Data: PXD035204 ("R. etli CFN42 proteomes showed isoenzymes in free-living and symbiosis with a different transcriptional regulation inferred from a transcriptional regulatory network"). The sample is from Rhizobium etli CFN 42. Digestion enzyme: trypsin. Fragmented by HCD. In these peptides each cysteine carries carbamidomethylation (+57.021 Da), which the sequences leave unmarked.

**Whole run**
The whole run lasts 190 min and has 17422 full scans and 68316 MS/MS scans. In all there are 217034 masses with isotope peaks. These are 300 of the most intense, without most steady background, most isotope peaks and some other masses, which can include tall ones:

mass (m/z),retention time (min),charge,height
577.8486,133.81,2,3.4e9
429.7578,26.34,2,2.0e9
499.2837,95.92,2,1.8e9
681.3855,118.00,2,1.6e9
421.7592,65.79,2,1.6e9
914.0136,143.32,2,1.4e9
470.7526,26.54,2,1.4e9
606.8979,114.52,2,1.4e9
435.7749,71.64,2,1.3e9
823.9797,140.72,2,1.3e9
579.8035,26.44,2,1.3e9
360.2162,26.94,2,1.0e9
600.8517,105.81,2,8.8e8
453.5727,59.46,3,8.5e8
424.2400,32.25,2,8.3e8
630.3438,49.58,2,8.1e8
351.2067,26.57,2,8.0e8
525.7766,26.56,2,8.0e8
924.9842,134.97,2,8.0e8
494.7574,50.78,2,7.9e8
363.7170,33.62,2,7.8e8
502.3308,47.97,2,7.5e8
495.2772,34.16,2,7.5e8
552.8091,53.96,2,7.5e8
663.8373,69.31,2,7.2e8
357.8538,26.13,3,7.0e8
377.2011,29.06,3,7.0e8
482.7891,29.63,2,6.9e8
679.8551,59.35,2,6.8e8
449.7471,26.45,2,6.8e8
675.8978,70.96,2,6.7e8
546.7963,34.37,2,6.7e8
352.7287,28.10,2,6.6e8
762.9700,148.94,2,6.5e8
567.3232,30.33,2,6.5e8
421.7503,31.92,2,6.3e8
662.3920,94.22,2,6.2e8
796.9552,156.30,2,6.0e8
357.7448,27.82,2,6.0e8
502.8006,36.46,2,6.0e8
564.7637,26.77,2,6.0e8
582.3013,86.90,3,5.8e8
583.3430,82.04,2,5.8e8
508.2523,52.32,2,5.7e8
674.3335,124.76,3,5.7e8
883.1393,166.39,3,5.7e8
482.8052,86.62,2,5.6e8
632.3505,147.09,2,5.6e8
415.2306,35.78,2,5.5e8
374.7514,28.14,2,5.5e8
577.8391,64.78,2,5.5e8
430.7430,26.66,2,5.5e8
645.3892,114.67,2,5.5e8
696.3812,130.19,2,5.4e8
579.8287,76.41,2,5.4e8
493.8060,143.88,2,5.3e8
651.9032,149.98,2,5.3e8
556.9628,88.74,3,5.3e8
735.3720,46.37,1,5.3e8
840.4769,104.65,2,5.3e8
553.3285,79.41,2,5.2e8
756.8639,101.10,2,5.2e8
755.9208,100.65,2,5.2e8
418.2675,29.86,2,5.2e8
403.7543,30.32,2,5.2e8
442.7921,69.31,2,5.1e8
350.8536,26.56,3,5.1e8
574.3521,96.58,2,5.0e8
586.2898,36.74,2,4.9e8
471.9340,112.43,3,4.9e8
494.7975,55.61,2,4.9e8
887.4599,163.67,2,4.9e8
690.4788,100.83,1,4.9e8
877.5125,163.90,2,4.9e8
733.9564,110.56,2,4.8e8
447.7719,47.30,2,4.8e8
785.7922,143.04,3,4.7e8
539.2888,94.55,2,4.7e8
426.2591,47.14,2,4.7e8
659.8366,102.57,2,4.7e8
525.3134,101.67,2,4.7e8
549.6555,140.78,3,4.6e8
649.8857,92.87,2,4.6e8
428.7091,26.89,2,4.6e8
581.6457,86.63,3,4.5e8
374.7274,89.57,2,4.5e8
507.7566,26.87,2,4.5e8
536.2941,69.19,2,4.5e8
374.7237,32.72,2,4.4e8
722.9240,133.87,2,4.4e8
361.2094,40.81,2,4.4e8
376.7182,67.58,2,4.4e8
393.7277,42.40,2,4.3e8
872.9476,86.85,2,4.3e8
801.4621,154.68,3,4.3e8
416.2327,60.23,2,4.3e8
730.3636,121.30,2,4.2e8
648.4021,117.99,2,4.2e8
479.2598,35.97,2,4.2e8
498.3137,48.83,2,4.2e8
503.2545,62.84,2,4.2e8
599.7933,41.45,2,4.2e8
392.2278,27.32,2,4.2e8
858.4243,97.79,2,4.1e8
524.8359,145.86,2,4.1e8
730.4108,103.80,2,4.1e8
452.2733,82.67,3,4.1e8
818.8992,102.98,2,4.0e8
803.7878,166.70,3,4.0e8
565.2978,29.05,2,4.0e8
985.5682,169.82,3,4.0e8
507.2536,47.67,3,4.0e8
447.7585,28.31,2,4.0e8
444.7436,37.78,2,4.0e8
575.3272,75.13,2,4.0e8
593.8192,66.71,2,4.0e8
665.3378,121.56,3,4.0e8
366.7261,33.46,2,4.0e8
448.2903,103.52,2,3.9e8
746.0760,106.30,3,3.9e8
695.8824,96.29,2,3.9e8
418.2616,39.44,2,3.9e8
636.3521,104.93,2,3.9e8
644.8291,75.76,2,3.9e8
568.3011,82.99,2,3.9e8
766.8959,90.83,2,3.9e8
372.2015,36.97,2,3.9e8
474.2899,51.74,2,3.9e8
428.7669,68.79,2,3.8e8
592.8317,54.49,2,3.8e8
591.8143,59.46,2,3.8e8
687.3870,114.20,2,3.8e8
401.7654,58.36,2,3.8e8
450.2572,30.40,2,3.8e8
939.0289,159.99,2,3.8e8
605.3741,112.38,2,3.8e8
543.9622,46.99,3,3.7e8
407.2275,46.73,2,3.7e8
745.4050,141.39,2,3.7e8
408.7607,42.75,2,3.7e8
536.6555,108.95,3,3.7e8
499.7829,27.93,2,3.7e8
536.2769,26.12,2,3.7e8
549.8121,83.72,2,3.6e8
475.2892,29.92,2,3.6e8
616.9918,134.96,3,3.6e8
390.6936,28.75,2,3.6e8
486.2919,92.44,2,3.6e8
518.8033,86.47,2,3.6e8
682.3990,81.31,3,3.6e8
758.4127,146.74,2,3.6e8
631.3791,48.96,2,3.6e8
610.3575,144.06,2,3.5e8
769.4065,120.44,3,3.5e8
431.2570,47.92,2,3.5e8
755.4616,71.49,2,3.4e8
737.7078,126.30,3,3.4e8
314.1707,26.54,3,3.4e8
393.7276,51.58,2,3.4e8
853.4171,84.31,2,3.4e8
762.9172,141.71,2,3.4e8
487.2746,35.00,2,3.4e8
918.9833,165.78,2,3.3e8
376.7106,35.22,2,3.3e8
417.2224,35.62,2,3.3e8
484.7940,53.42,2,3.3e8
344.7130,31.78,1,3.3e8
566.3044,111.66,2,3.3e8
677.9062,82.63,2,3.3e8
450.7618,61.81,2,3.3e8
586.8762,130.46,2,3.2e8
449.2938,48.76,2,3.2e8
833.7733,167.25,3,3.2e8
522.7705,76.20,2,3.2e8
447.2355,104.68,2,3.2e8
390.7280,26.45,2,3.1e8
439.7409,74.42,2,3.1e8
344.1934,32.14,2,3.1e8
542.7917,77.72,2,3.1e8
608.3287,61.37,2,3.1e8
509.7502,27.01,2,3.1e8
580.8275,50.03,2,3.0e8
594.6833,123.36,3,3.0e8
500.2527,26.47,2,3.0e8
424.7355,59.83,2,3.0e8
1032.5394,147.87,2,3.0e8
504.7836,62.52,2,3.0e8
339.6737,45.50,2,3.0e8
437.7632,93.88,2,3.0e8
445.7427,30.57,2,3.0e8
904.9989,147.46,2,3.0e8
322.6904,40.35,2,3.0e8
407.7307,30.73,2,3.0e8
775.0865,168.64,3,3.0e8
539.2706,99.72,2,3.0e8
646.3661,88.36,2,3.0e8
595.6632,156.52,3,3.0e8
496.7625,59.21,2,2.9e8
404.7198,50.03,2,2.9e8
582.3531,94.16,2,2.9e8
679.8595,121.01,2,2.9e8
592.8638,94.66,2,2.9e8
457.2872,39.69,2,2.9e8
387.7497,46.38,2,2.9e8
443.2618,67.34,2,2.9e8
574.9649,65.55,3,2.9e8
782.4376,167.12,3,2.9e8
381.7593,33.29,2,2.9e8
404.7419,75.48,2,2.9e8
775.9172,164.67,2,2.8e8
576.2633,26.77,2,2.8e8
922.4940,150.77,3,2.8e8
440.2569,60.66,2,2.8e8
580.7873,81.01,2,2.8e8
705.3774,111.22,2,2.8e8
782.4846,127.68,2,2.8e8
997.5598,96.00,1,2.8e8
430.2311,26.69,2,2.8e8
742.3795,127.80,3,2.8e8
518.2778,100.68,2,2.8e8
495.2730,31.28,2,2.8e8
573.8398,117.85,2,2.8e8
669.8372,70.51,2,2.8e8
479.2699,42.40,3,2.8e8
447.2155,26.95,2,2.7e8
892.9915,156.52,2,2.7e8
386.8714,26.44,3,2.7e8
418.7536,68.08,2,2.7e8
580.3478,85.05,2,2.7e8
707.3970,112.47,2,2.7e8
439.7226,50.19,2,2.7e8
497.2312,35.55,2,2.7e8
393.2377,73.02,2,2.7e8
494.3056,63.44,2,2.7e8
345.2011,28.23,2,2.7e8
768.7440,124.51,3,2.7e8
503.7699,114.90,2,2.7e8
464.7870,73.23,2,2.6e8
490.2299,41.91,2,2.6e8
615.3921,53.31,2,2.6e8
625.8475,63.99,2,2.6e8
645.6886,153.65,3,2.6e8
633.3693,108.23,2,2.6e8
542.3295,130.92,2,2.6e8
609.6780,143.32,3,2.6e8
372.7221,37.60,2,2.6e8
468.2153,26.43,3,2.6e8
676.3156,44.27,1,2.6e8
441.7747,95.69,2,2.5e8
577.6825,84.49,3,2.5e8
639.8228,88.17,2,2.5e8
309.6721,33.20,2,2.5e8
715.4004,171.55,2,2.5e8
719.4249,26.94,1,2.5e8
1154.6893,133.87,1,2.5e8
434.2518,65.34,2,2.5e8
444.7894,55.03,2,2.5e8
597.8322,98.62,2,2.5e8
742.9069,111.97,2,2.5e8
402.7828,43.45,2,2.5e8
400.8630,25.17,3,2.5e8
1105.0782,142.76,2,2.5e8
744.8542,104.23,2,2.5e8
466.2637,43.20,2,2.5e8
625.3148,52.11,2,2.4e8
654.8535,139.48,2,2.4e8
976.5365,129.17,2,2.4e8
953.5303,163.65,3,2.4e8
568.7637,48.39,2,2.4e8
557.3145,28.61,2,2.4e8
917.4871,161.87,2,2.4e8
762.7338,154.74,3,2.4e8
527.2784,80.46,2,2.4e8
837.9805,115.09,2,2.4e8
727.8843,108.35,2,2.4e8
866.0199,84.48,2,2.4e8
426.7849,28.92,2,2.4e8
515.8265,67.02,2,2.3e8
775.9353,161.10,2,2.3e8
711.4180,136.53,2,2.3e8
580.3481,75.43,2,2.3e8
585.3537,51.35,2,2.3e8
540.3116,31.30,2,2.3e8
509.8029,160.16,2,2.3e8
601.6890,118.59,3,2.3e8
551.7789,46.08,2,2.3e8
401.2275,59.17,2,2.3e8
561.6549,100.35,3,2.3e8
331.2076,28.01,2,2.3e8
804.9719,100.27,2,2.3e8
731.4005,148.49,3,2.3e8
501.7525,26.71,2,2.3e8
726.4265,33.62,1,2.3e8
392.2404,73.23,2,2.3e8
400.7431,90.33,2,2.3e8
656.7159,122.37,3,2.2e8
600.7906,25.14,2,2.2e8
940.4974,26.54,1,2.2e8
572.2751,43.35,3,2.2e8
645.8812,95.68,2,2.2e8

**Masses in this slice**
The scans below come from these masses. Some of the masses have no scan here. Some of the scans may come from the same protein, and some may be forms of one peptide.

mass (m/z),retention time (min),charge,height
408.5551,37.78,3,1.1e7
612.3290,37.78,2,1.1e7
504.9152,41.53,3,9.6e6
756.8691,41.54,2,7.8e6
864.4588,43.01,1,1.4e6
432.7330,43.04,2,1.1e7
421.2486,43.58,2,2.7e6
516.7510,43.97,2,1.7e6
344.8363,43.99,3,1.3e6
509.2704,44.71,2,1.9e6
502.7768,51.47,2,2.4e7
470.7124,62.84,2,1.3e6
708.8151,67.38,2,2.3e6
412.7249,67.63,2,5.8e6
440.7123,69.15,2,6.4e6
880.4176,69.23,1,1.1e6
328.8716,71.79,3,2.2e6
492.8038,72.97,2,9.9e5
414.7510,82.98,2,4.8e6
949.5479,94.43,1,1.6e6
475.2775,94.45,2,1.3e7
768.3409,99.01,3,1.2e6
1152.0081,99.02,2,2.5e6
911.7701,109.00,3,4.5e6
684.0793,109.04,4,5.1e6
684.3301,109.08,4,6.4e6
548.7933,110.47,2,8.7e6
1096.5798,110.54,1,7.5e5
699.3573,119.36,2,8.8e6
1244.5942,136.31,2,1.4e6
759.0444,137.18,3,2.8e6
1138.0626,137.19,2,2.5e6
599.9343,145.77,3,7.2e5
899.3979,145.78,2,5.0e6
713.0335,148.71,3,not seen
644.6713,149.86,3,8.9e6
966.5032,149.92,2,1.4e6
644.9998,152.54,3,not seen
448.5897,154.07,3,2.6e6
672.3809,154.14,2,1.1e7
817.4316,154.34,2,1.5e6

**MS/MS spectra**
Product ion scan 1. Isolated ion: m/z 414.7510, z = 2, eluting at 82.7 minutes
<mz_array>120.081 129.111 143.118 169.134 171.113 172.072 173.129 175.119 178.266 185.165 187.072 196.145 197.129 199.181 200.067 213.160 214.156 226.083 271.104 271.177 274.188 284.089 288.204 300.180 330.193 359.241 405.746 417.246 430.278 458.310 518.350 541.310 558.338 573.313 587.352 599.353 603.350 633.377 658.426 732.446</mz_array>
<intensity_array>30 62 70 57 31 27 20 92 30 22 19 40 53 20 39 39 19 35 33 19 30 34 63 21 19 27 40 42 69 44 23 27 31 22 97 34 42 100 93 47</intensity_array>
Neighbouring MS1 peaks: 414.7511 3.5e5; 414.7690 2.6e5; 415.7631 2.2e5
What each peak is:
  175.119 y1
  288.204 y2
  417.246 y3
  587.352 y5
  214.156 a2
  271.177 a3
  405.746 p-H2O^2
Ranking:
  QLGLEIR (confidence 0.90)

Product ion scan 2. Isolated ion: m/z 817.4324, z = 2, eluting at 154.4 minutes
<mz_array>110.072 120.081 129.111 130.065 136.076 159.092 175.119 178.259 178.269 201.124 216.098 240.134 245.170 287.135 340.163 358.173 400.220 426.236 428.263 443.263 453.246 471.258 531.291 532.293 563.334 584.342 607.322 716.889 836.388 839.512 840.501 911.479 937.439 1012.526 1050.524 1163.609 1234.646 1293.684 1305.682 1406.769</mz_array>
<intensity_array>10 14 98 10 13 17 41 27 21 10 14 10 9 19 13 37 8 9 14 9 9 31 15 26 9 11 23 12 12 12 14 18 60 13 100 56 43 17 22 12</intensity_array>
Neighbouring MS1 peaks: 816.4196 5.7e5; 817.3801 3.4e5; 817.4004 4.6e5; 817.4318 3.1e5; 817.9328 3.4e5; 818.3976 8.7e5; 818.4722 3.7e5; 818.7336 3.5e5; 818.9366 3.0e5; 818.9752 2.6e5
What each peak is:
  175.119 y1
  607.322 y5
  836.388 y7
  937.439 y8
  1050.524 y9
  1163.609 y10
  1234.646 y11
  1305.682 y12
  201.124 b2
  400.220 b5
  471.258 b6
  584.342 b7
  240.134 b3-H2O
  453.246 b6-H2O
  443.263 a6
  216.098 int(TN)
  287.135 int(SGAA)
  120.081 Imm-F
Ranking:
  ISGAAAIITNDFGLDR (confidence 0.99)

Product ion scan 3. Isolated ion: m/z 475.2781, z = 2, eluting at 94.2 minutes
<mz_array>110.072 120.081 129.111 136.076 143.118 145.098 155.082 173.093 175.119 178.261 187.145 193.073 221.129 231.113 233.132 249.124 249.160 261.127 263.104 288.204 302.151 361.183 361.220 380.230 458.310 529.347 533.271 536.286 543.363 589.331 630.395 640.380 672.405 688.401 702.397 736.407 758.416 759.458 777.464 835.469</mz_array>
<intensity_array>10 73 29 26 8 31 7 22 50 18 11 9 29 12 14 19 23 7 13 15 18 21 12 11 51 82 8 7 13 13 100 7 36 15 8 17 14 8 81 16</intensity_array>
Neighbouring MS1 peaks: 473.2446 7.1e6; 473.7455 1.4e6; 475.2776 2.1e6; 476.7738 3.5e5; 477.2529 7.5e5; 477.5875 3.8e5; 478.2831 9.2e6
What each peak is:
  175.119 y1
  288.204 y2
  458.310 y4
  529.347 y5
  630.395 y6
  777.464 y7
  173.093 b2
  759.458 y7-H2O
  380.230 y7-H2O^2
  155.082 b2-H2O
  302.151 b3-H2O
  145.098 a2
  221.129 int(TF-CO)
  231.113 int(TF-H2O)
  249.124 int(TF)
  120.081 Imm-F
Ranking:
  ATFTAGLIR (confidence 0.99)

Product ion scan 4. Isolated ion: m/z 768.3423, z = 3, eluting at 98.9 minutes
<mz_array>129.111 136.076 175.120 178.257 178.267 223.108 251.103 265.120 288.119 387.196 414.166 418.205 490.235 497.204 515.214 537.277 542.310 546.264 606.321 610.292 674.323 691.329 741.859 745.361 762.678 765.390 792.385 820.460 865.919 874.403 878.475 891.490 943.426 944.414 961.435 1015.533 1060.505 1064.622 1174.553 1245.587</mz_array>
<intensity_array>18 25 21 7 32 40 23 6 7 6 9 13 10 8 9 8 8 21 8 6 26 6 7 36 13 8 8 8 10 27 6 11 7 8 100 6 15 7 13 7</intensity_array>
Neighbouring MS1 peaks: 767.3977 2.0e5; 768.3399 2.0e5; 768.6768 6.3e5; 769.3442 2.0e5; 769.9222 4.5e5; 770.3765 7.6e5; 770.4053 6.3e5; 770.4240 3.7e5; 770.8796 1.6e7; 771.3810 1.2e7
What each peak is:
  175.120 y1
  418.205 y3
  546.264 y4
  674.323 y5
  745.361 y6
  874.403 y7
  961.435 y8
  1060.505 y9
  1174.553 y10
  1245.587 y11
  251.103 b2
  414.166 b3
  515.214 b4
  265.120 y4-NH3^2
  943.426 y8-H2O
  944.414 y8-NH3
  497.204 b4-H2O
  610.292 b5-H2O
  223.108 a2
  288.119 int(SEA)
  136.076 Imm-Y
Ranking:
  SYYTLDGEEANVSEAQQNER (confidence 0.99)

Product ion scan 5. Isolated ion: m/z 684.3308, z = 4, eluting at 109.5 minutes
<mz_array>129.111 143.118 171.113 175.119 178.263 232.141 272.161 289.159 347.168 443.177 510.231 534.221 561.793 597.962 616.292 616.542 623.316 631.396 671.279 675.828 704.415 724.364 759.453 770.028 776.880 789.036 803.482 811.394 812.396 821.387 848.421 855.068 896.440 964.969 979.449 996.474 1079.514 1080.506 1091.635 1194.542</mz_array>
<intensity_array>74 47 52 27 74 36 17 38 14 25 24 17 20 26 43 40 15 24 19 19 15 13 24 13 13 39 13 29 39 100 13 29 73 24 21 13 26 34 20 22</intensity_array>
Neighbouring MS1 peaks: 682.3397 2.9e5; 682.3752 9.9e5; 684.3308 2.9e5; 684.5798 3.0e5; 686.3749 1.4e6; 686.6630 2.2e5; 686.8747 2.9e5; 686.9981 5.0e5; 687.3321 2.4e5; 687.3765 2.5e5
What each peak is:
  175.119 y1
  561.793 y9^2
  776.880 y13^2
  812.396 y14^2
  896.440 y16^2
  597.962 y16^3
  964.969 y17^2
  770.028 y20^3
  789.036 y21^3
  821.387 y22^3
  616.292 y22^4
  855.068 y23^3
  171.113 b2
  272.161 b3
  143.118 a2
  534.221 int(PGTYD)
  671.279 int(PGTYDH)
  616.542 y22^4 iso1
Ranking:
  AVTPGTYDHPAASVEDMYRPELSAR as its M+1 isotope (confidence 0.90)

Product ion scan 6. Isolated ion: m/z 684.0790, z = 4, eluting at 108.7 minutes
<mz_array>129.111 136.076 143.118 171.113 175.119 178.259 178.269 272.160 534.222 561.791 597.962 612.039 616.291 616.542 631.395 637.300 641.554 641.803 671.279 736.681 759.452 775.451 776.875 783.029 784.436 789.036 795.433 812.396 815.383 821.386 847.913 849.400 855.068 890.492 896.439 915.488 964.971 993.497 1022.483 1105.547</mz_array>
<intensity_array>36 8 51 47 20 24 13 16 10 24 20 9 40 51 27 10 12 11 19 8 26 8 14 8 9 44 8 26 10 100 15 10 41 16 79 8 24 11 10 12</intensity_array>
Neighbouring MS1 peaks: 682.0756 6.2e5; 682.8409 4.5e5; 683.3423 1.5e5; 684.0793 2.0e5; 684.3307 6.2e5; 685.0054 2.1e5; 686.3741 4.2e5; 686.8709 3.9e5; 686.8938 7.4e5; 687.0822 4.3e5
What each peak is:
  175.119 y1
  561.791 y9^2
  776.875 y13^2
  812.396 y14^2
  847.913 y15^2
  896.439 y16^2
  597.962 y16^3
  964.971 y17^2
  1022.483 y18^2
  789.036 y21^3
  821.386 y22^3
  616.291 y22^4
  855.068 y23^3
  641.554 y23^4
  171.113 b2
  272.160 b3
  1105.547 y9-NH3
  143.118 a2
  534.222 int(PGTYD)
  671.279 int(PGTYDH)
  136.076 Imm-Y
  616.542 y22^4 iso1
  641.803 y23^4 iso1
Ranking:
  AVTPGTYDHPAASVEDMYRPELSAR (confidence 0.90)

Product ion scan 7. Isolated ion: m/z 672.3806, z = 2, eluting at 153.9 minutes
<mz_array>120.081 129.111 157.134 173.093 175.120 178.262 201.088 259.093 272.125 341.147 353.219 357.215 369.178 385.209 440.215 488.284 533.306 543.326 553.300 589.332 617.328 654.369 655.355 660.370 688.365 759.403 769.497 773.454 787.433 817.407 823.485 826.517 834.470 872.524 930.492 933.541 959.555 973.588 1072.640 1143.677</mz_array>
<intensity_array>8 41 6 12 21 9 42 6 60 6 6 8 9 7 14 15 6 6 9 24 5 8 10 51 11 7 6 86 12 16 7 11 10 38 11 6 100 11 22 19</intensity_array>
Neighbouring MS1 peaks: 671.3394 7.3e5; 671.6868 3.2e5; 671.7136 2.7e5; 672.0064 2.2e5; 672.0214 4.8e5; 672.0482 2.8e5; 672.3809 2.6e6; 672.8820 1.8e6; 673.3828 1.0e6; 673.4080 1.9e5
What each peak is:
  175.120 y1
  488.284 y4
  589.332 y5
  660.370 y6
  773.454 y7
  872.524 y8
  959.555 y9
  1072.640 y10
  1143.677 y11
  201.088 b2
  272.125 b3
  385.209 b4
  553.300 b6-H2O
  173.093 a2
  357.215 a4
Ranking:
  AEALSVLATALER (confidence 0.99)

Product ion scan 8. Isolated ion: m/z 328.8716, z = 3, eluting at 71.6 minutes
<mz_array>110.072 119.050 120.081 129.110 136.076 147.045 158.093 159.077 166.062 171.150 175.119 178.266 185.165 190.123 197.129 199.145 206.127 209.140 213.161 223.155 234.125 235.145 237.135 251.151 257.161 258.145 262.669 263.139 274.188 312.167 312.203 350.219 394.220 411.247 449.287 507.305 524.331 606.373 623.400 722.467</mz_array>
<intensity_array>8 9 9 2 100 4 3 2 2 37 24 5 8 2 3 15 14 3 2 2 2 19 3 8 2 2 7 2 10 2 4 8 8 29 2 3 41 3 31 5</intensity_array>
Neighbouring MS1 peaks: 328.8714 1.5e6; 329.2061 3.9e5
What each peak is:
  175.119 y1
  274.188 y2
  411.247 y3
  206.127 y3^2
  524.331 y4
  262.669 y4^2
  623.400 y5
  312.203 y5^2
  722.467 y6
  263.139 b2
  158.093 y1-NH3
  257.161 y2-NH3
  394.220 y3-NH3
  507.305 y4-NH3
  606.373 y5-NH3
  235.145 a2
  171.150 int(VV-CO)
  185.165 int(VI-CO)
  199.145 int(VV)
  209.140 int(HV-CO)
  213.161 int(VI)
  223.155 int(IH-CO)
  237.135 int(HV)
  251.151 int(IH)
  350.219 int(VIH)
  449.287 int(VVIH)
  110.072 Imm-H
  136.076 Imm-Y
Ranking:
  YVVVIHVR (confidence 0.99)

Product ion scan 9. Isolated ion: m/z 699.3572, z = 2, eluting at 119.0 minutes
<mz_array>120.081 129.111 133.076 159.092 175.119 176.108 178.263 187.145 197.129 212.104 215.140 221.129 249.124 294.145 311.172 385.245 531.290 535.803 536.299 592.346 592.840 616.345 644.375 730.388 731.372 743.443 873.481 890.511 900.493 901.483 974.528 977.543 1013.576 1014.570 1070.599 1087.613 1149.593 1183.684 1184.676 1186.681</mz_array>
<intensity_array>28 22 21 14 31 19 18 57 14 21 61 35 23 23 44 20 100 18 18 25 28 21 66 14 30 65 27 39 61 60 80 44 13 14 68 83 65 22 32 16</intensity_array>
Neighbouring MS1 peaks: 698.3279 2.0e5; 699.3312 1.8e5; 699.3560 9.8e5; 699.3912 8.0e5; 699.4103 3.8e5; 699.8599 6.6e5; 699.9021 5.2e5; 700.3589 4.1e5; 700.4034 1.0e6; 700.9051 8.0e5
What each peak is:
  175.119 y1
  531.290 y5
  644.375 y6
  743.443 y7
  890.511 y8
  977.543 y9
  1149.593 y11
  249.124 b2
  873.481 y8-NH3
  221.129 a2
  120.081 Imm-F
Ranking:
  FTGDSFVLPSTAR (confidence 0.99)
Probably co-isolated: NPVLTENLTGLAR (2+, m/z 699.39): b2 212.104, b3 311.172, y9 974.528, y10 1087.613, y11 1186.681

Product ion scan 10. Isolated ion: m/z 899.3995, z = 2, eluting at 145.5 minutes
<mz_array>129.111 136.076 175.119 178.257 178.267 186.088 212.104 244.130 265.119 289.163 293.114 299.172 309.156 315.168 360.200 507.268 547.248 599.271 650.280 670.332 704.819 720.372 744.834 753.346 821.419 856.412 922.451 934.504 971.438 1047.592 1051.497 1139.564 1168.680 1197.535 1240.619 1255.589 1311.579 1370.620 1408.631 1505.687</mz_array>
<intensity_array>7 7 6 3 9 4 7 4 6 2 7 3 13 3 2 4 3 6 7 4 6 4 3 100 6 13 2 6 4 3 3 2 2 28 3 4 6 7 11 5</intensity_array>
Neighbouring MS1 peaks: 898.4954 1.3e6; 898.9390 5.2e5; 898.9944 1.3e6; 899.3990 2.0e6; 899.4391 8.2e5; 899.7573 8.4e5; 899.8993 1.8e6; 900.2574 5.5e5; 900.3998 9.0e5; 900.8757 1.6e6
What each peak is:
  175.119 y1
  360.200 y3
  507.268 y4
  670.332 y5
  856.412 y6
  971.438 y7
  1197.535 y9
  599.271 y9^2
  1311.579 y10
  1408.631 y11
  704.819 y11^2
  1505.687 y12
  753.346 y12^2
  293.114 b2
  744.834 y12-NH3^2
  265.119 a2
  186.088 int(GQ)
  212.104 int(PN)
  309.156 int(PPN)
  650.280 int(PPNPED)
  136.076 Imm-Y
Ranking:
  YEPPNPEDWYFGQR (confidence 0.99)

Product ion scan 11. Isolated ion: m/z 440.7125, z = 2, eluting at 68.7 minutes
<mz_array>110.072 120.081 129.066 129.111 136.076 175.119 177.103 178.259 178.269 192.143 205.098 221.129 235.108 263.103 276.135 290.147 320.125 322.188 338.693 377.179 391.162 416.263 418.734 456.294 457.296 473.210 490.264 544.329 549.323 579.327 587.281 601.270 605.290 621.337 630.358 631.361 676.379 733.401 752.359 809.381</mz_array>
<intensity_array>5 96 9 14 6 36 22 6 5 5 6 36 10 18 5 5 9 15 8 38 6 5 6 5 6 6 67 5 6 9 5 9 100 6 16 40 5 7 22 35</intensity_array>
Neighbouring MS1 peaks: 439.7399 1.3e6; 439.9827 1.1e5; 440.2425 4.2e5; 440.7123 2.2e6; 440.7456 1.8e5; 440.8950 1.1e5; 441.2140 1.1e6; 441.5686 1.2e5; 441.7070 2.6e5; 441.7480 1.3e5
What each peak is:
  175.119 y1
  290.147 y2
  377.179 y3
  490.264 y4
  605.290 y5
  752.359 y6
  809.381 y7
  129.066 b2
  276.135 b3
  391.162 b4
  587.281 y5-H2O
  235.108 int(FD-CO)
  263.103 int(FD)
  320.125 int(GFD)
  120.081 Imm-F
Ranking:
  AGFDLSDR (confidence 0.99)
Probably co-isolated: FGPYIQR (2+, m/z 440.74): b2 205.098, y3 416.263, y4 579.327, y5 676.379, y6 733.401

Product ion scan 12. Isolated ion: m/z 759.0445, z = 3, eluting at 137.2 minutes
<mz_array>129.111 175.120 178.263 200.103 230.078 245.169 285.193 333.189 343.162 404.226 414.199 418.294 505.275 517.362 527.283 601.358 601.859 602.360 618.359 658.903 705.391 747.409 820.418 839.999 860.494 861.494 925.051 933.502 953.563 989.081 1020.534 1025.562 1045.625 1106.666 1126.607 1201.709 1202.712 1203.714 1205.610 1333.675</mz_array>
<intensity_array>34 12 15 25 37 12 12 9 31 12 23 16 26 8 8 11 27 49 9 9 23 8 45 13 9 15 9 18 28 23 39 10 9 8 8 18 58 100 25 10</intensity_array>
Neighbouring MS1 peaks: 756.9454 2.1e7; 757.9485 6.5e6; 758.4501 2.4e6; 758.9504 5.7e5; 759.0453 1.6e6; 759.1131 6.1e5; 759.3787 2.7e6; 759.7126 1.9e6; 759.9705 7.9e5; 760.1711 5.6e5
What each peak is:
  175.120 y1
  333.189 y3
  404.226 y4
  505.275 y5
  618.359 y6
  705.391 y7
  820.418 y8
  933.502 y9
  1020.534 y10
  1205.610 y12
  1333.675 y13
  230.078 b2
  343.162 b3
  414.199 b4
  527.283 b5
Ranking:
  DNLALTDAQQGQSLDSLTASAR (confidence 0.99)

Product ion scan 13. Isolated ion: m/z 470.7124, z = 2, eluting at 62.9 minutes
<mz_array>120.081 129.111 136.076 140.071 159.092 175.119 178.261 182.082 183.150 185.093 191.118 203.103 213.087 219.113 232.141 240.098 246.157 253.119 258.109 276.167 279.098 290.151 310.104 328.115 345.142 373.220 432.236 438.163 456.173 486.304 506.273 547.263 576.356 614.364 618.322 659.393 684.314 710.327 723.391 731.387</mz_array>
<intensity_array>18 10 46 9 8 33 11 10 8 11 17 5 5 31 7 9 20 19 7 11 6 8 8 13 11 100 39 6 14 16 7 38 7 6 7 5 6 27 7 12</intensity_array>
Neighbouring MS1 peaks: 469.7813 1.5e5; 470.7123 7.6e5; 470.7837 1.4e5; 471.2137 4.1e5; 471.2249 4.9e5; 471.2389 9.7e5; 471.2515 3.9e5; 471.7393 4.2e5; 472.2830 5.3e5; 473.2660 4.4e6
What each peak is:
  175.119 y1
  246.157 y2
  432.236 y3
  547.263 y4
  710.327 y5
  213.087 b2-H2O
  203.103 a2
  136.076 Imm-Y
  159.092 Imm-W
Ranking:
  ETYDWAR (confidence 0.99)

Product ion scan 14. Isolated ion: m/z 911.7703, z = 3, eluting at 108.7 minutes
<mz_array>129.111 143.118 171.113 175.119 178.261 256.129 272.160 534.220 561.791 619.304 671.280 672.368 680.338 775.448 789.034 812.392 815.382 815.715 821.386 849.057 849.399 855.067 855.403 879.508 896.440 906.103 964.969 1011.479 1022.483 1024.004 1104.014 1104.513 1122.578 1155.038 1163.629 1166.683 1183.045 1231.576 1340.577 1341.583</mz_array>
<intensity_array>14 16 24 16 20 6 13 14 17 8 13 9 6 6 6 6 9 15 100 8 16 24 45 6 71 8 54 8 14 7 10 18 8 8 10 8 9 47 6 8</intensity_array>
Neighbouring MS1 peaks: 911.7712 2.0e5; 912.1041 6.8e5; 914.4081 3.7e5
The same neutral mass as scan 6, in a different charge state and at about the same time. Recurring here: that scan's y1, y9^2, y14^2, y16^2, y17^2, y18^2, y22^3 and y23^3.
What each peak is:
  175.119 y1
  672.368 y6
  1122.578 y9
  561.791 y9^2
  619.304 y10^2
  812.392 y14^2
  896.440 y16^2
  964.969 y17^2
  1022.483 y18^2
  1104.014 y19^2
  1183.045 y21^2
  1231.576 y22^2
  821.386 y22^3
  855.067 y23^3
  171.113 b2
  272.160 b3
  143.118 a2
  906.103 p-NH3^3
  256.129 int(TPG)
  534.220 int(PGTYD)
  671.280 int(PGTYDH)
  855.403 y23^3 iso1
  1104.513 y19^2 iso1
Ranking:
  AVTPGTYDHPAASVEDMYRPELSAR (confidence 0.99)

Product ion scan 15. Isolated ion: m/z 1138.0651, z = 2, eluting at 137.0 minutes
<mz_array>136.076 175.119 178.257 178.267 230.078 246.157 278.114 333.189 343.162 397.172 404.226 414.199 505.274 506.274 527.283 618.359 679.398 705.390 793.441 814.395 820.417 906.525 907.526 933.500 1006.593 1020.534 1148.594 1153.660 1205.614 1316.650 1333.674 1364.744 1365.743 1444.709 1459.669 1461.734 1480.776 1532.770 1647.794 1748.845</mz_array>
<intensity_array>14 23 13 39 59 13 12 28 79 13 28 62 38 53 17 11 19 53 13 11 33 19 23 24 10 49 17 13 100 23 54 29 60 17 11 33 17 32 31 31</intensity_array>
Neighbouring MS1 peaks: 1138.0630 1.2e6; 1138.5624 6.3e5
Same neutral mass as scan 12, in a different charge state and at about the same time. Recurring here: that scan's y5, y6, y7, y8, y9, y10, y12 and y13.
What each peak is:
  175.119 y1
  246.157 y2
  333.189 y3
  404.226 y4
  505.274 y5
  618.359 y6
  705.390 y7
  820.417 y8
  933.500 y9
  1020.534 y10
  1148.594 y11
  1205.614 y12
  1333.674 y13
  1461.734 y14
  1532.770 y15
  1647.794 y16
  1748.845 y17
  230.078 b2
  343.162 b3
  414.199 b4
  527.283 b5
  814.395 b8
  1316.650 y13-NH3
  1444.709 y14-NH3
  397.172 b4-NH3
Ranking:
  DNLALTDAQQGQSLDSLTASAR (confidence 0.99)

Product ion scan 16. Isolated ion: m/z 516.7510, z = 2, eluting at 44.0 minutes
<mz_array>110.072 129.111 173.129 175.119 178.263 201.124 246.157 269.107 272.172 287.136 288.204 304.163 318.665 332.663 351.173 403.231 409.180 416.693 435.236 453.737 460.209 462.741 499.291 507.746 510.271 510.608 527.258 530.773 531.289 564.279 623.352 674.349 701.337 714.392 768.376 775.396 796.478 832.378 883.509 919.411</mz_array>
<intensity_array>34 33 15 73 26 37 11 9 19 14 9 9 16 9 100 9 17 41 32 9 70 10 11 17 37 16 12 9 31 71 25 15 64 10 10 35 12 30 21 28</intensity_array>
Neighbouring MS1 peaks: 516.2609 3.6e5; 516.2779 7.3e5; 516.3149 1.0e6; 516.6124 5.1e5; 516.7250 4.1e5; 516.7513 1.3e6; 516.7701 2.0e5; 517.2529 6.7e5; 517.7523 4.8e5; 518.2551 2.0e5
What each peak is:
  175.119 y1
  272.172 y2
  435.236 y3
  564.279 y4
  701.337 y5
  351.173 y5^2
  832.378 y6
  416.693 y6^2
  919.411 y7
  460.209 y7^2
  201.124 b2
  173.129 a2
  507.746 p-H2O^2
  269.107 int(MH)
  110.072 Imm-H
Ranking:
  LSMHEYPR (confidence 0.99)

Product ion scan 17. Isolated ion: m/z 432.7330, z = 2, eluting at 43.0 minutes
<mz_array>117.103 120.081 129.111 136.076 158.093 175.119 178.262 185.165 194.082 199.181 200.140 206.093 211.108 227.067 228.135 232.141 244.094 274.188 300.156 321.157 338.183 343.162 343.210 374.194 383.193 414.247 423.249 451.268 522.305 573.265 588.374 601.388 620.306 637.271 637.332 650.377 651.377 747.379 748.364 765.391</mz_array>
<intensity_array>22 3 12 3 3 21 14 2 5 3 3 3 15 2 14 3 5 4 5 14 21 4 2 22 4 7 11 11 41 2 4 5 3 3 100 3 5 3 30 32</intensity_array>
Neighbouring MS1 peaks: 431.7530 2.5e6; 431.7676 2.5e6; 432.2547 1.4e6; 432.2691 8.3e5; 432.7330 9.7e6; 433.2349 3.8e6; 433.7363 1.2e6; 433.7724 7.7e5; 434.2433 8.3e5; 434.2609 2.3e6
What each peak is:
  175.119 y1
  338.183 y2
  451.268 y3
  522.305 y4
  637.332 y5
  765.391 y6
  228.135 b2
  343.162 b3
  158.093 y1-NH3
  321.157 y2-NH3
  620.306 y5-NH3
  747.379 y6-H2O
  748.364 y6-NH3
  374.194 y6-H2O^2
  211.108 b2-NH3
  200.140 a2
  244.094 int(QD)
  300.156 int(DAI)
  136.076 Imm-Y
Ranking:
  VQDAIYR (confidence 0.99)

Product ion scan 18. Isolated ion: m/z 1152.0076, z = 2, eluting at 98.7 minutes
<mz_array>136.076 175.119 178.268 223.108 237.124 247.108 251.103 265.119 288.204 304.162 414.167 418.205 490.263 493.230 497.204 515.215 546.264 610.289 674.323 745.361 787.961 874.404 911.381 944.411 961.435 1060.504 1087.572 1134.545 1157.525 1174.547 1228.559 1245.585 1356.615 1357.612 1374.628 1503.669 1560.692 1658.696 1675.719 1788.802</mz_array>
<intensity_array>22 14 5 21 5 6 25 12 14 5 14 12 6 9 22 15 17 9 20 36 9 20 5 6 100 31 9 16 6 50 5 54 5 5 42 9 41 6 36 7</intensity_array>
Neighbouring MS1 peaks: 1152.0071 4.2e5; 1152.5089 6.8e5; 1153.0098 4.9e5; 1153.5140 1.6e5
The same neutral mass as scan 4, in a different charge state and at about the same time. The peaks in common include that scan's y4, y5, y6, y7, y8, y9, y10 and y11.
What each peak is:
  175.119 y1
  304.162 y2
  418.205 y3
  546.264 y4
  674.323 y5
  745.361 y6
  874.404 y7
  961.435 y8
  1060.504 y9
  1174.547 y10
  1245.585 y11
  1374.628 y12
  1503.669 y13
  1560.692 y14
  1675.719 y15
  1788.802 y16
  251.103 b2
  414.167 b3
  515.215 b4
  944.411 y8-NH3
  1157.525 y10-NH3
  1228.559 y11-NH3
  1356.615 y12-H2O
  1357.612 y12-NH3
  1658.696 y15-NH3
  497.204 b4-H2O
  610.289 b5-H2O
  911.381 b8-H2O
  223.108 a2
  237.124 int(YT-CO)
  247.108 int(YT-H2O)
  265.119 int(YT)
  493.230 int(YTLD)
  136.076 Imm-Y
Ranking:
  SYYTLDGEEANVSEAQQNER (confidence 0.99)

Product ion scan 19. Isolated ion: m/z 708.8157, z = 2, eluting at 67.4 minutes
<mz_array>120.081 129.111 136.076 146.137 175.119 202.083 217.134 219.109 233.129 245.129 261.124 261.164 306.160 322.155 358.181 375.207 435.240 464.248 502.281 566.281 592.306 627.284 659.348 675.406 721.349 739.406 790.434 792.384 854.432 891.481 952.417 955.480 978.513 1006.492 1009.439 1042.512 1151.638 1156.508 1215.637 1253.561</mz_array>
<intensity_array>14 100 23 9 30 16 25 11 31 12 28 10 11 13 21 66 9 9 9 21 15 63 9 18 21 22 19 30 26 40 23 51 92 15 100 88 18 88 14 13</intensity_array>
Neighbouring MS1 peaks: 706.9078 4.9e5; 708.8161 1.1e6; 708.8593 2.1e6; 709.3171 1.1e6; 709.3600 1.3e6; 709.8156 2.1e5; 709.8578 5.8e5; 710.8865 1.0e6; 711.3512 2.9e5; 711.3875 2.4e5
What each peak is:
  175.119 y1
  464.248 y4
  592.306 y5
  721.349 y6
  792.384 y7
  952.417 y8
  1009.439 y9
  1156.508 y10
  1253.561 y11
  627.284 y11^2
  261.124 b2
  233.129 a2
  217.134 int(PF-CO)
  245.129 int(PF)
  120.081 Imm-F
  136.076 Imm-Y
Ranking:
  YPFGCAEQTTSR (confidence 0.99)

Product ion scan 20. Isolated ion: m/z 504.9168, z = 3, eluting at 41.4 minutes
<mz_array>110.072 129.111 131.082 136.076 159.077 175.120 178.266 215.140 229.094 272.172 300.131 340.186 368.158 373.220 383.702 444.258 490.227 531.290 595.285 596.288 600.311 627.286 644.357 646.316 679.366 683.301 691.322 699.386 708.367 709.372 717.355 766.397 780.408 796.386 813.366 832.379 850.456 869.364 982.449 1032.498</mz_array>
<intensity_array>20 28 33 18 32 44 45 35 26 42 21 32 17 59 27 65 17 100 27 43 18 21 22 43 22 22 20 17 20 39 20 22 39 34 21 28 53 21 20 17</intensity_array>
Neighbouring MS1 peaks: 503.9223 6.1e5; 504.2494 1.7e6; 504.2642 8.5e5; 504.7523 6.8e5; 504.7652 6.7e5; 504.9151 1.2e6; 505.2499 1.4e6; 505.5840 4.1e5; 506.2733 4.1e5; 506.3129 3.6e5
What each peak is:
  175.120 y1
  272.172 y2
  373.220 y3
  444.258 y4
  531.290 y5
  646.316 y6
  717.355 y7
  832.379 y8
  1032.498 y10
  215.140 b2
  796.386 b7
  982.449 b9
  691.322 y13-H2O^2
  131.082 int(SA-CO)
  159.077 int(SA)
  368.158 int(TEH)
  110.072 Imm-H
Ranking:
  ITEHTVDADSATPR (confidence 0.99)

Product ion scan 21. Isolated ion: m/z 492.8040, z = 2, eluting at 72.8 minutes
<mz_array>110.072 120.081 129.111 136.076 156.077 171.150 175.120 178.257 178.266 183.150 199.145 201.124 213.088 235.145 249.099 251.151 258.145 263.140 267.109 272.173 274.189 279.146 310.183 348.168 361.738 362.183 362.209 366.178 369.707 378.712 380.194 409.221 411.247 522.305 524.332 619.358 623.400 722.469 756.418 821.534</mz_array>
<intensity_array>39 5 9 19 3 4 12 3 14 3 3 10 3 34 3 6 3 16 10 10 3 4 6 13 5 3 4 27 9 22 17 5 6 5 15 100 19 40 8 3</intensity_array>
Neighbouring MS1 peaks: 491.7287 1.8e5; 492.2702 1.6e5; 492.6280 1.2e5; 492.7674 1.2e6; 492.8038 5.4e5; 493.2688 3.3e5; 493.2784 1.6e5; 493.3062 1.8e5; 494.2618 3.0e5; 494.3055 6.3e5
The same neutral mass as scan 8, in a different charge state. The peaks in common include that scan's b2, y1, y2, y3, y4, y5 and y6.
What each peak is:
  175.120 y1
  274.189 y2
  411.247 y3
  524.332 y4
  623.400 y5
  722.469 y6
  361.738 y6^2
  821.534 y7
  263.140 b2
  362.209 b3
  235.145 a2
  171.150 int(VV-CO)
  199.145 int(VV)
  251.151 int(IH)
  110.072 Imm-H
  136.076 Imm-Y
Ranking:
  YVVVIHVR (confidence 0.99)

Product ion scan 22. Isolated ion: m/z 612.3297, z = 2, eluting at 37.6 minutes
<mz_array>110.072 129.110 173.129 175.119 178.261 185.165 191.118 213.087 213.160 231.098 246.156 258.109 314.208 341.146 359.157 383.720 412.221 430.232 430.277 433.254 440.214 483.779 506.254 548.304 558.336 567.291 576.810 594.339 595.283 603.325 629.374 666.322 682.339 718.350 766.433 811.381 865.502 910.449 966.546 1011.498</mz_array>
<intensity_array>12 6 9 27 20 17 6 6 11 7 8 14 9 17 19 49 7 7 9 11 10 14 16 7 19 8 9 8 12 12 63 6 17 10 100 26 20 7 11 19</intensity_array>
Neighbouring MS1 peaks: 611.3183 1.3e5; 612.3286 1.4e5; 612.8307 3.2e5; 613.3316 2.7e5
What each peak is:
  175.119 y1
  246.156 y2
  430.277 y4
  558.336 y5
  629.374 y6
  766.433 y7
  383.720 y7^2
  865.502 y8
  433.254 y8^2
  966.546 y9
  483.779 y9^2
  548.304 y10^2
  576.810 y11^2
  258.109 b3
  359.157 b4
  595.283 b6
  666.322 b7
  341.146 b4-H2O
  440.214 b5-H2O
  567.291 a6
  603.325 p-H2O^2
  213.087 int(ET-H2O)
  231.098 int(ET)
  110.072 Imm-H
Ranking:
  AGETVHAQALAR (confidence 0.99)

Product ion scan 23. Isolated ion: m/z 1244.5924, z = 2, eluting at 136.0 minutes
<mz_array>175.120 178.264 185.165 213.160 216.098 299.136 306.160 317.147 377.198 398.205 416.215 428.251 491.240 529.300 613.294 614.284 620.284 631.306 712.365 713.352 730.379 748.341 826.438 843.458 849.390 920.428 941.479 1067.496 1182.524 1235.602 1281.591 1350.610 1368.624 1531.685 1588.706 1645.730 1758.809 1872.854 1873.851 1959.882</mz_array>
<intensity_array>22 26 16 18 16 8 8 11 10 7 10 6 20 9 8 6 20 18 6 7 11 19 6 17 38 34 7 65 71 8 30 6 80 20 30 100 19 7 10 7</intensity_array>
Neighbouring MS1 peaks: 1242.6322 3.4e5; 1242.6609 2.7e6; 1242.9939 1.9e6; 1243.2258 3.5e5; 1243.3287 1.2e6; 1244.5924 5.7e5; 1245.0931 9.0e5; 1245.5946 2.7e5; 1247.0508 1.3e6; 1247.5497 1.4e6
What each peak is:
  175.120 y1
  306.160 y2
  377.198 y3
  491.240 y4
  620.284 y5
  748.341 y6
  849.390 y7
  920.428 y8
  1067.496 y9
  1182.524 y10
  1281.591 y11
  1368.624 y12
  1531.685 y13
  1588.706 y14
  1645.730 y15
  1758.809 y16
  1872.854 y17
  1959.882 y18
  213.160 b2
  428.251 b4
  529.300 b5
  730.379 b7
  843.458 b8
  1350.610 y12-H2O
  712.365 b7-H2O
  713.352 b7-NH3
  826.438 b8-NH3
  185.165 a2
  216.098 int(SQ)
  299.136 int(SQT-H2O)
  317.147 int(SQT)
  416.215 int(VSQT)
  1873.851 y17 iso1
Ranking:
  IVSQTSNLGGYSVDFATQENAMR (confidence 0.99)

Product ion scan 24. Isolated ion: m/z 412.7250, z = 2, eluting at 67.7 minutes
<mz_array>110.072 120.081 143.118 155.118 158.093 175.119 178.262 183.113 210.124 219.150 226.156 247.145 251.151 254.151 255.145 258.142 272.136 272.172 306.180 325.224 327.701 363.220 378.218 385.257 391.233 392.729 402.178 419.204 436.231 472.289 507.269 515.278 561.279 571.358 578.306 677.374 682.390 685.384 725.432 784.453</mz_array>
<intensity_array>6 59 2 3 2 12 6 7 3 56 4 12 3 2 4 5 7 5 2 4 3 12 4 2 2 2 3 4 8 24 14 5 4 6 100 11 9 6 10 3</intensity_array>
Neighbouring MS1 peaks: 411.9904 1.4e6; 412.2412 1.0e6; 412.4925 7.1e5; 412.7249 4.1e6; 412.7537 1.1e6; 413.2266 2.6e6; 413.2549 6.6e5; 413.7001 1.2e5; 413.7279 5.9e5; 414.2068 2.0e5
What each peak is:
  175.119 y1
  436.231 y3
  507.269 y4
  578.306 y5
  677.374 y6
  247.145 b2
  158.093 y1-NH3
  272.136 y2-NH3
  419.204 y3-NH3
  561.279 y5-NH3
  219.150 a2
  120.081 Imm-F
Ranking:
  FVAAFNR (confidence 0.99)

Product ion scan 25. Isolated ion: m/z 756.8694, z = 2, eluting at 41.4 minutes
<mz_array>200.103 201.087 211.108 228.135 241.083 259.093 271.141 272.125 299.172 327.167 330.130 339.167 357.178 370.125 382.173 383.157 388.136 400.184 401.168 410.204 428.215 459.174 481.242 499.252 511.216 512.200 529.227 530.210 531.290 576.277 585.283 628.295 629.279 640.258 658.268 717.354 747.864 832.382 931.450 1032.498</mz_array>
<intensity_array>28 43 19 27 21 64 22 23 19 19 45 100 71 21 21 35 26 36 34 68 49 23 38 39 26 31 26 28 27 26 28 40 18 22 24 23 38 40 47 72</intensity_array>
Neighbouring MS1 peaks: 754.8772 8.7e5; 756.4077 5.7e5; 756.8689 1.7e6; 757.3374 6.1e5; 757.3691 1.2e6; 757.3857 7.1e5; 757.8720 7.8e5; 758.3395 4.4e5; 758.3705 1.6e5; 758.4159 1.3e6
Same neutral mass as scan 20, in a different charge state and at about the same time. Shared peaks include scan 20's y5, y7, y8 and y10.
What each peak is:
  531.290 y5
  717.354 y7
  832.382 y8
  931.450 y9
  1032.498 y10
  585.283 y11^2
  481.242 b4
  576.277 y11-H2O^2
  747.864 p-H2O^2
  357.178 int(SATP)
  401.168 int(VDAD)
Ranking:
  ITEHTVDADSATPR (confidence 0.90)

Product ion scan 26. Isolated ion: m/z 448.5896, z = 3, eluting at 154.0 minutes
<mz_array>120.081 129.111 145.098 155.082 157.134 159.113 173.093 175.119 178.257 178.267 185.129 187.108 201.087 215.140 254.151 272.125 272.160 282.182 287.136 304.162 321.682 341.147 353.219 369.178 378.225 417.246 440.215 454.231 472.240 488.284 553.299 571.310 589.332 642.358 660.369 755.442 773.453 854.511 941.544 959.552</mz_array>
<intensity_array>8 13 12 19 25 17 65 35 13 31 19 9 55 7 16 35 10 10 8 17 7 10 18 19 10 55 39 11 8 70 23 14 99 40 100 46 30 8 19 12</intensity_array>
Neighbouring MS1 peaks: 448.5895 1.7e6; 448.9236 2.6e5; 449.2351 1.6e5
The same neutral mass as scan 7, in a different charge state and at about the same time. The peaks in common include that scan's b2, b3, y1, y4, y5, y6, y7 and y9.
What each peak is:
  175.119 y1
  304.162 y2
  417.246 y3
  488.284 y4
  589.332 y5
  660.369 y6
  773.453 y7
  959.552 y9
  201.087 b2
  272.125 b3
  472.240 b5
  571.310 b6
  287.136 y2-NH3
  642.358 y6-H2O
  321.682 y6-H2O^2
  378.225 y7-H2O^2
  854.511 y8-H2O
  941.544 y9-H2O
  454.231 b5-H2O
  553.299 b6-H2O
  173.093 a2
  157.134 int(AL-CO)
  159.113 int(SV-CO)
  185.129 int(AL)
  187.108 int(SV)
  254.151 int(ALS-H2O)
  272.160 int(ALS)
Ranking:
  AEALSVLATALER (confidence 0.99)

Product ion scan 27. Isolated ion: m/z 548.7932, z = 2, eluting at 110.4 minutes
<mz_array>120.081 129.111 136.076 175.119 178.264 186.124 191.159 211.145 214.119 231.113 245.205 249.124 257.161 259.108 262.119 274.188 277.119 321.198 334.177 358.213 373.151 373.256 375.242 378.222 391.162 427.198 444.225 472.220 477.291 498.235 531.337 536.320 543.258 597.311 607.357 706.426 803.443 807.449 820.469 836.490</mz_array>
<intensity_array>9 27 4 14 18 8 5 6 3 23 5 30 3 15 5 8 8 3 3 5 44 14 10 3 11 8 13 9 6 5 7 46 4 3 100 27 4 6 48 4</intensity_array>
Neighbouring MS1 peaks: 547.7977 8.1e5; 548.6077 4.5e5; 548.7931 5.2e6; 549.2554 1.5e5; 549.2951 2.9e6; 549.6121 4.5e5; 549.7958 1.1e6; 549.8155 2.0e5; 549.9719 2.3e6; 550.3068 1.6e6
What each peak is:
  175.119 y1
  274.188 y2
  373.256 y3
  536.320 y4
  607.357 y5
  706.426 y6
  820.469 y7
  277.119 b2
  391.162 b3
  257.161 y2-NH3
  803.443 y7-NH3
  259.108 b2-H2O
  373.151 b3-H2O
  472.220 b4-H2O
  543.258 b5-H2O
  249.124 a2
  186.124 int(NV-CO)
  214.119 int(NV)
  262.119 int(FN)
  334.177 int(VAY)
  120.081 Imm-F
  136.076 Imm-Y
Ranking:
  EFNVAYVVR (confidence 0.99)

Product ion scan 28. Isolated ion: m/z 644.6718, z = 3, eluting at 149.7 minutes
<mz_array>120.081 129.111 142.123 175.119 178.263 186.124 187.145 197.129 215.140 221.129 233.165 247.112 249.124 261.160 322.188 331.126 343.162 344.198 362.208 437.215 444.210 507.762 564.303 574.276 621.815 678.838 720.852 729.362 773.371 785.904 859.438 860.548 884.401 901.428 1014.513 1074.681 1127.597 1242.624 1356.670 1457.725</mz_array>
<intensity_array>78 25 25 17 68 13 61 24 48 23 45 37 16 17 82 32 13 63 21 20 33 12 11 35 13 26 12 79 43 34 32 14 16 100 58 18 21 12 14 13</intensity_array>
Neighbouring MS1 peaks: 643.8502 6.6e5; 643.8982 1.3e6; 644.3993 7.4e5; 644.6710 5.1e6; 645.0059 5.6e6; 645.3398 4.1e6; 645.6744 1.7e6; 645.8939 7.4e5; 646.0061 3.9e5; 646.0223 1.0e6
What each peak is:
  175.119 y1
  322.188 y2
  437.215 y3
  574.276 y4
  773.371 y6
  901.428 y7
  1014.513 y8
  507.762 y8^2
  1127.597 y9
  564.303 y9^2
  1242.624 y10
  621.815 y10^2
  1356.670 y11
  678.838 y11^2
  1457.725 y12
  729.362 y12^2
  785.904 y13^2
  859.438 y14^2
  215.140 b2
  362.208 b3
  884.401 y7-NH3
  720.852 y12-NH3^2
  197.129 b2-H2O
  344.198 b3-H2O
  187.145 a2
  221.129 int(TF-CO)
  233.165 int(FL-CO)
  249.124 int(TF)
  261.160 int(FL)
  331.126 int(TND)
  343.162 int(NDL)
  444.210 int(LTND)
  120.081 Imm-F
Ranking:
  LTFLTNDLIQQAHDFR (confidence 0.99)

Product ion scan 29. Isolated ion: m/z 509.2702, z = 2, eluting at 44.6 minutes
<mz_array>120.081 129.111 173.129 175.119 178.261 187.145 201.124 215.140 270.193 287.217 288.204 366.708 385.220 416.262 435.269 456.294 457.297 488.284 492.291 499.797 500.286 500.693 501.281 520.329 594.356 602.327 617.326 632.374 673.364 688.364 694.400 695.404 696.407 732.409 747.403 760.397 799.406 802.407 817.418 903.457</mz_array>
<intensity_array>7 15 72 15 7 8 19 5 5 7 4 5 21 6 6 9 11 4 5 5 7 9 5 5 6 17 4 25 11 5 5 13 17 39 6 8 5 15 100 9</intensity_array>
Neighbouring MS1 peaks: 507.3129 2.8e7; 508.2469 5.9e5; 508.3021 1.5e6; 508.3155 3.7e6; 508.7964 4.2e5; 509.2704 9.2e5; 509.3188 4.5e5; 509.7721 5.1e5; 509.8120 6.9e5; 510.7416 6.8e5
What each peak is:
  175.119 y1
  416.262 y4
  602.327 y6
  673.364 y7
  760.397 y8
  817.418 y9
  201.124 b2
  799.406 y9-H2O
  173.129 a2
Ranking:
  TVGSAGEALGR (confidence 0.99)

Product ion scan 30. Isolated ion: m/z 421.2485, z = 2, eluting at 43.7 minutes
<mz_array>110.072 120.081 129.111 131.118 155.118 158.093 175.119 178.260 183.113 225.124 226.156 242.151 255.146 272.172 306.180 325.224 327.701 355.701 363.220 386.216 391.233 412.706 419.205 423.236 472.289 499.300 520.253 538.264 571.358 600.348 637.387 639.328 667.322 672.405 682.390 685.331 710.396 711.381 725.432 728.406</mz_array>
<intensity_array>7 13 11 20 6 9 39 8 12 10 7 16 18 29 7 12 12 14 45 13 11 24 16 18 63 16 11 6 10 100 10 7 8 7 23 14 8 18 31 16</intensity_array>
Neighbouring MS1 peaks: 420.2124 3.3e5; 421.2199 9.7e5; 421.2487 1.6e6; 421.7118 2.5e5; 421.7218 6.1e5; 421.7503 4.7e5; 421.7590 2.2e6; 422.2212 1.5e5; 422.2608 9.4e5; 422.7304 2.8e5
What each peak is:
  175.119 y1
  272.172 y2
  386.216 y3
  499.300 y4
  600.348 y5
  728.406 y6
  242.151 b2
  158.093 y1-NH3
  255.146 y2-NH3
  710.396 y6-H2O
  711.381 y6-NH3
  355.701 y6-H2O^2
  225.124 b2-NH3
Ranking:
  LQTLNPR (confidence 0.99)

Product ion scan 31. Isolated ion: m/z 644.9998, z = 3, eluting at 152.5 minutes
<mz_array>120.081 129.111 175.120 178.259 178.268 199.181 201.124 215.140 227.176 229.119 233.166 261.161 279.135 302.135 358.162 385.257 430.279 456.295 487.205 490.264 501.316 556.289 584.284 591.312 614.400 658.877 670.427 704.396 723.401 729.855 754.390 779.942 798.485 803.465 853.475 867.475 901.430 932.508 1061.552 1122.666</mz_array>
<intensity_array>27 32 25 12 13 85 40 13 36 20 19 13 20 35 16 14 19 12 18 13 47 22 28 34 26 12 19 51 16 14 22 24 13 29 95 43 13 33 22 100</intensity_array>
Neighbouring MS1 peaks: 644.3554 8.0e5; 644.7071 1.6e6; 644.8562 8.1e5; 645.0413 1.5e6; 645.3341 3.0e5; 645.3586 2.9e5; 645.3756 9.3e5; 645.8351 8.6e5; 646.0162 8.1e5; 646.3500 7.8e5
What each peak is:
  175.120 y1
  901.430 y7
  729.855 y12^2
  215.140 b2
  120.081 Imm-F
Ranking:
  LTFLTN(+0.98)DLIQQAHDFR (confidence 0.35)
  something unlisted (confidence 0.65)

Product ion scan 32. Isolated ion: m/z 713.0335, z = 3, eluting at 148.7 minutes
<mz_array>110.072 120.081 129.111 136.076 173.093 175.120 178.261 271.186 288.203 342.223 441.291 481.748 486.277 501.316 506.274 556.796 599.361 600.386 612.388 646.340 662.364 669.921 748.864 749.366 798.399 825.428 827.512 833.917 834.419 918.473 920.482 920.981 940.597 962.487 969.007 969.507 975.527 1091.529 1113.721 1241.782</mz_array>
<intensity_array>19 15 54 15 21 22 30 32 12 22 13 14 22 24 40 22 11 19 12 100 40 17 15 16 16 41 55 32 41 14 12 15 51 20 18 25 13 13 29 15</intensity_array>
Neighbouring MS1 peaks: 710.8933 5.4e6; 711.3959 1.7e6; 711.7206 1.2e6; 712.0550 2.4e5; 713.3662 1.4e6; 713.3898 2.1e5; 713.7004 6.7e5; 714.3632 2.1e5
What each peak is: none made
Ranking: unknown

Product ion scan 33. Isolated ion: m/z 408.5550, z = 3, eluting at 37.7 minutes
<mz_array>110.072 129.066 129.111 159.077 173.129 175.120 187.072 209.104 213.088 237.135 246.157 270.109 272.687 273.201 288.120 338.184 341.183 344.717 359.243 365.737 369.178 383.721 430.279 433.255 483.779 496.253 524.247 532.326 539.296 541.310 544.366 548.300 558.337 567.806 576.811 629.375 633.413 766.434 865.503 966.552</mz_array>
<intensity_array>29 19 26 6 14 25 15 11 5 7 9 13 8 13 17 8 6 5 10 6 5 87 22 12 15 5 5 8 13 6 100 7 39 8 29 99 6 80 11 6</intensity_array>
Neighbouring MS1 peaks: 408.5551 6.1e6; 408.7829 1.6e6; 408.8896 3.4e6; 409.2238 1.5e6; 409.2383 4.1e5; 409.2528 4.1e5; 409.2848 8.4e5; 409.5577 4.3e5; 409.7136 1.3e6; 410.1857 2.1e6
The same neutral mass as scan 22, in a different charge state and at about the same time. The peaks in common include that scan's y7, y7^2, y8, y8^2, y9, y9^2, y10^2 and y11^2.
What each peak is:
  175.120 y1
  246.157 y2
  359.243 y3
  430.279 y4
  558.337 y5
  629.375 y6
  766.434 y7
  383.721 y7^2
  865.503 y8
  433.255 y8^2
  966.552 y9
  483.779 y9^2
  548.300 y10^2
  576.811 y11^2
  129.066 b2
  541.310 y5-NH3
  539.296 y10-H2O^2
  567.806 y11-H2O^2
  159.077 int(GE-CO)
  187.072 int(GE)
  209.104 int(HA)
  237.135 int(VH)
  270.109 int(GET-H2O)
  288.120 int(GET)
  338.184 int(TVH)
  110.072 Imm-H
Ranking:
  AGETVHAQALAR (confidence 0.99)

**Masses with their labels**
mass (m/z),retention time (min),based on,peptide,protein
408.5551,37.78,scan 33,AGETVHAQALAR,Hypothetical conserved protein (Q2K005)
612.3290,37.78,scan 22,AGETVHAQALAR,Hypothetical conserved protein (Q2K005)
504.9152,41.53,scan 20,ITEHTVDADSATPR,Hypothetical conserved protein (Q2K005)
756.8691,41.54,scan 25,ITEHTVDADSATPR,Hypothetical conserved protein (Q2K005)
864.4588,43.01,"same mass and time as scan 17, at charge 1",VQDAIYR,Hypothetical conserved protein (Q2K005)
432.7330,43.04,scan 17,VQDAIYR,Hypothetical conserved protein (Q2K005)
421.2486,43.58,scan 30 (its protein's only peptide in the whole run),LQTLNPR,Probable cobalamin synthesis protein (Q2K3K7) (rests on one peptide)
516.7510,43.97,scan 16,LSMHEYPR,Probable acetyl-CoA synthetase protein (Q2K3R4)
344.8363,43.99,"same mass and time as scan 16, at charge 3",LSMHEYPR,Probable acetyl-CoA synthetase protein (Q2K3R4)
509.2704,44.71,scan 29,TVGSAGEALGR,Probable acetyl-CoA synthetase protein (Q2K3R4)
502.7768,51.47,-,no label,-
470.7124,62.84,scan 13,ETYDWAR,Probable acetyl-CoA synthetase protein (Q2K3R4)
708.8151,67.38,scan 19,YPFGCAEQTTSR,Hypothetical conserved protein (Q2K005)
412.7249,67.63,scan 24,FVAAFNR,Hypothetical conserved protein (Q2K005)
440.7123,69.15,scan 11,AGFDLSDR,Hypothetical conserved protein (Q2K005)
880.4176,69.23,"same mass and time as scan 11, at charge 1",AGFDLSDR,Hypothetical conserved protein (Q2K005)
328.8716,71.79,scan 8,YVVVIHVR,Hypothetical conserved protein (Q2K005)
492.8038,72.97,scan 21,YVVVIHVR,Hypothetical conserved protein (Q2K005)
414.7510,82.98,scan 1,QLGLEIR,Hypothetical conserved protein (Q2K005)
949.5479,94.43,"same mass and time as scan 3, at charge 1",ATFTAGLIR,Hypothetical conserved protein (Q2K005)
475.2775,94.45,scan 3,ATFTAGLIR,Hypothetical conserved protein (Q2K005)
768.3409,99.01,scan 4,SYYTLDGEEANVSEAQQNER,Hypothetical conserved protein (Q2K005)
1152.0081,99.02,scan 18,SYYTLDGEEANVSEAQQNER,Hypothetical conserved protein (Q2K005)
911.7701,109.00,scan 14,AVTPGTYDHPAASVEDMYRPELSAR,Hypothetical conserved protein (Q2K005)
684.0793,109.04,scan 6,AVTPGTYDHPAASVEDMYRPELSAR,Hypothetical conserved protein (Q2K005)
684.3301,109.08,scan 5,AVTPGTYDHPAASVEDMYRPELSAR as its M+1 isotope,Hypothetical conserved protein (Q2K005)
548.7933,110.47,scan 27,EFNVAYVVR,Hypothetical conserved protein (Q2K005)
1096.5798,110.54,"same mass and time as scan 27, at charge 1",EFNVAYVVR,Hypothetical conserved protein (Q2K005)
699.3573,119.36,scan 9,FTGDSFVLPSTAR,Hypothetical conserved protein (Q2K005)
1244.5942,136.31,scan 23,IVSQTSNLGGYSVDFATQENAMR,Hypothetical conserved protein (Q2K005)
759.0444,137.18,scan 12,DNLALTDAQQGQSLDSLTASAR,Hypothetical conserved protein (Q2K005)
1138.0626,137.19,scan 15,DNLALTDAQQGQSLDSLTASAR,Hypothetical conserved protein (Q2K005)
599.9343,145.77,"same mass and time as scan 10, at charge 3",YEPPNPEDWYFGQR,Hypothetical conserved protein (Q2K005)
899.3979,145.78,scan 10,YEPPNPEDWYFGQR,Hypothetical conserved protein (Q2K005)
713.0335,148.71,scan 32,no label,-
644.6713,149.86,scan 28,LTFLTNDLIQQAHDFR,Hypothetical conserved protein (Q2K005)
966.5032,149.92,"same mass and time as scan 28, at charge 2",LTFLTNDLIQQAHDFR,Hypothetical conserved protein (Q2K005)
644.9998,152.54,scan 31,LTFLTN(+0.98)DLIQQAHDFR (only a guess),"Hypothetical conserved protein (Q2K005), if the peptide is right"
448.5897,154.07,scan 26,AEALSVLATALER,Hypothetical conserved protein (Q2K005)
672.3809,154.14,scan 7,AEALSVLATALER,Hypothetical conserved protein (Q2K005)
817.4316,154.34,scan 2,ISGAAAIITNDFGLDR,Probable acetyl-CoA synthetase protein (Q2K3R4)

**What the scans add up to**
- Scans 1, 3, 4, 5, 6, 7, 8, 9, 10, 11, 12, 14, 15, 17, 18, 19, 20, 21, 22, 23, 24, 25, 26, 27, 28 and 33: 18 peptides of Hypothetical conserved protein (RHE_PE00010, Q2K005). These scans cover residues 116-153, 221-233, 271-284, 366-378, 542-550, 577-584, 608-619, 646-668, 1100-1120, 1368-1379, 1405-1411, 1684-1711, 1764-1770 and 1777-1810 of its 1823 residues. Scan 31 may belong here too.
- Scans 2, 13, 16 and 29: 4 peptides of Probable acetyl-CoA synthetase protein (RHE_CH03773, Q2K3R4). These scans cover residues 125-140, 308-325 and 506-513 of its 550 residues.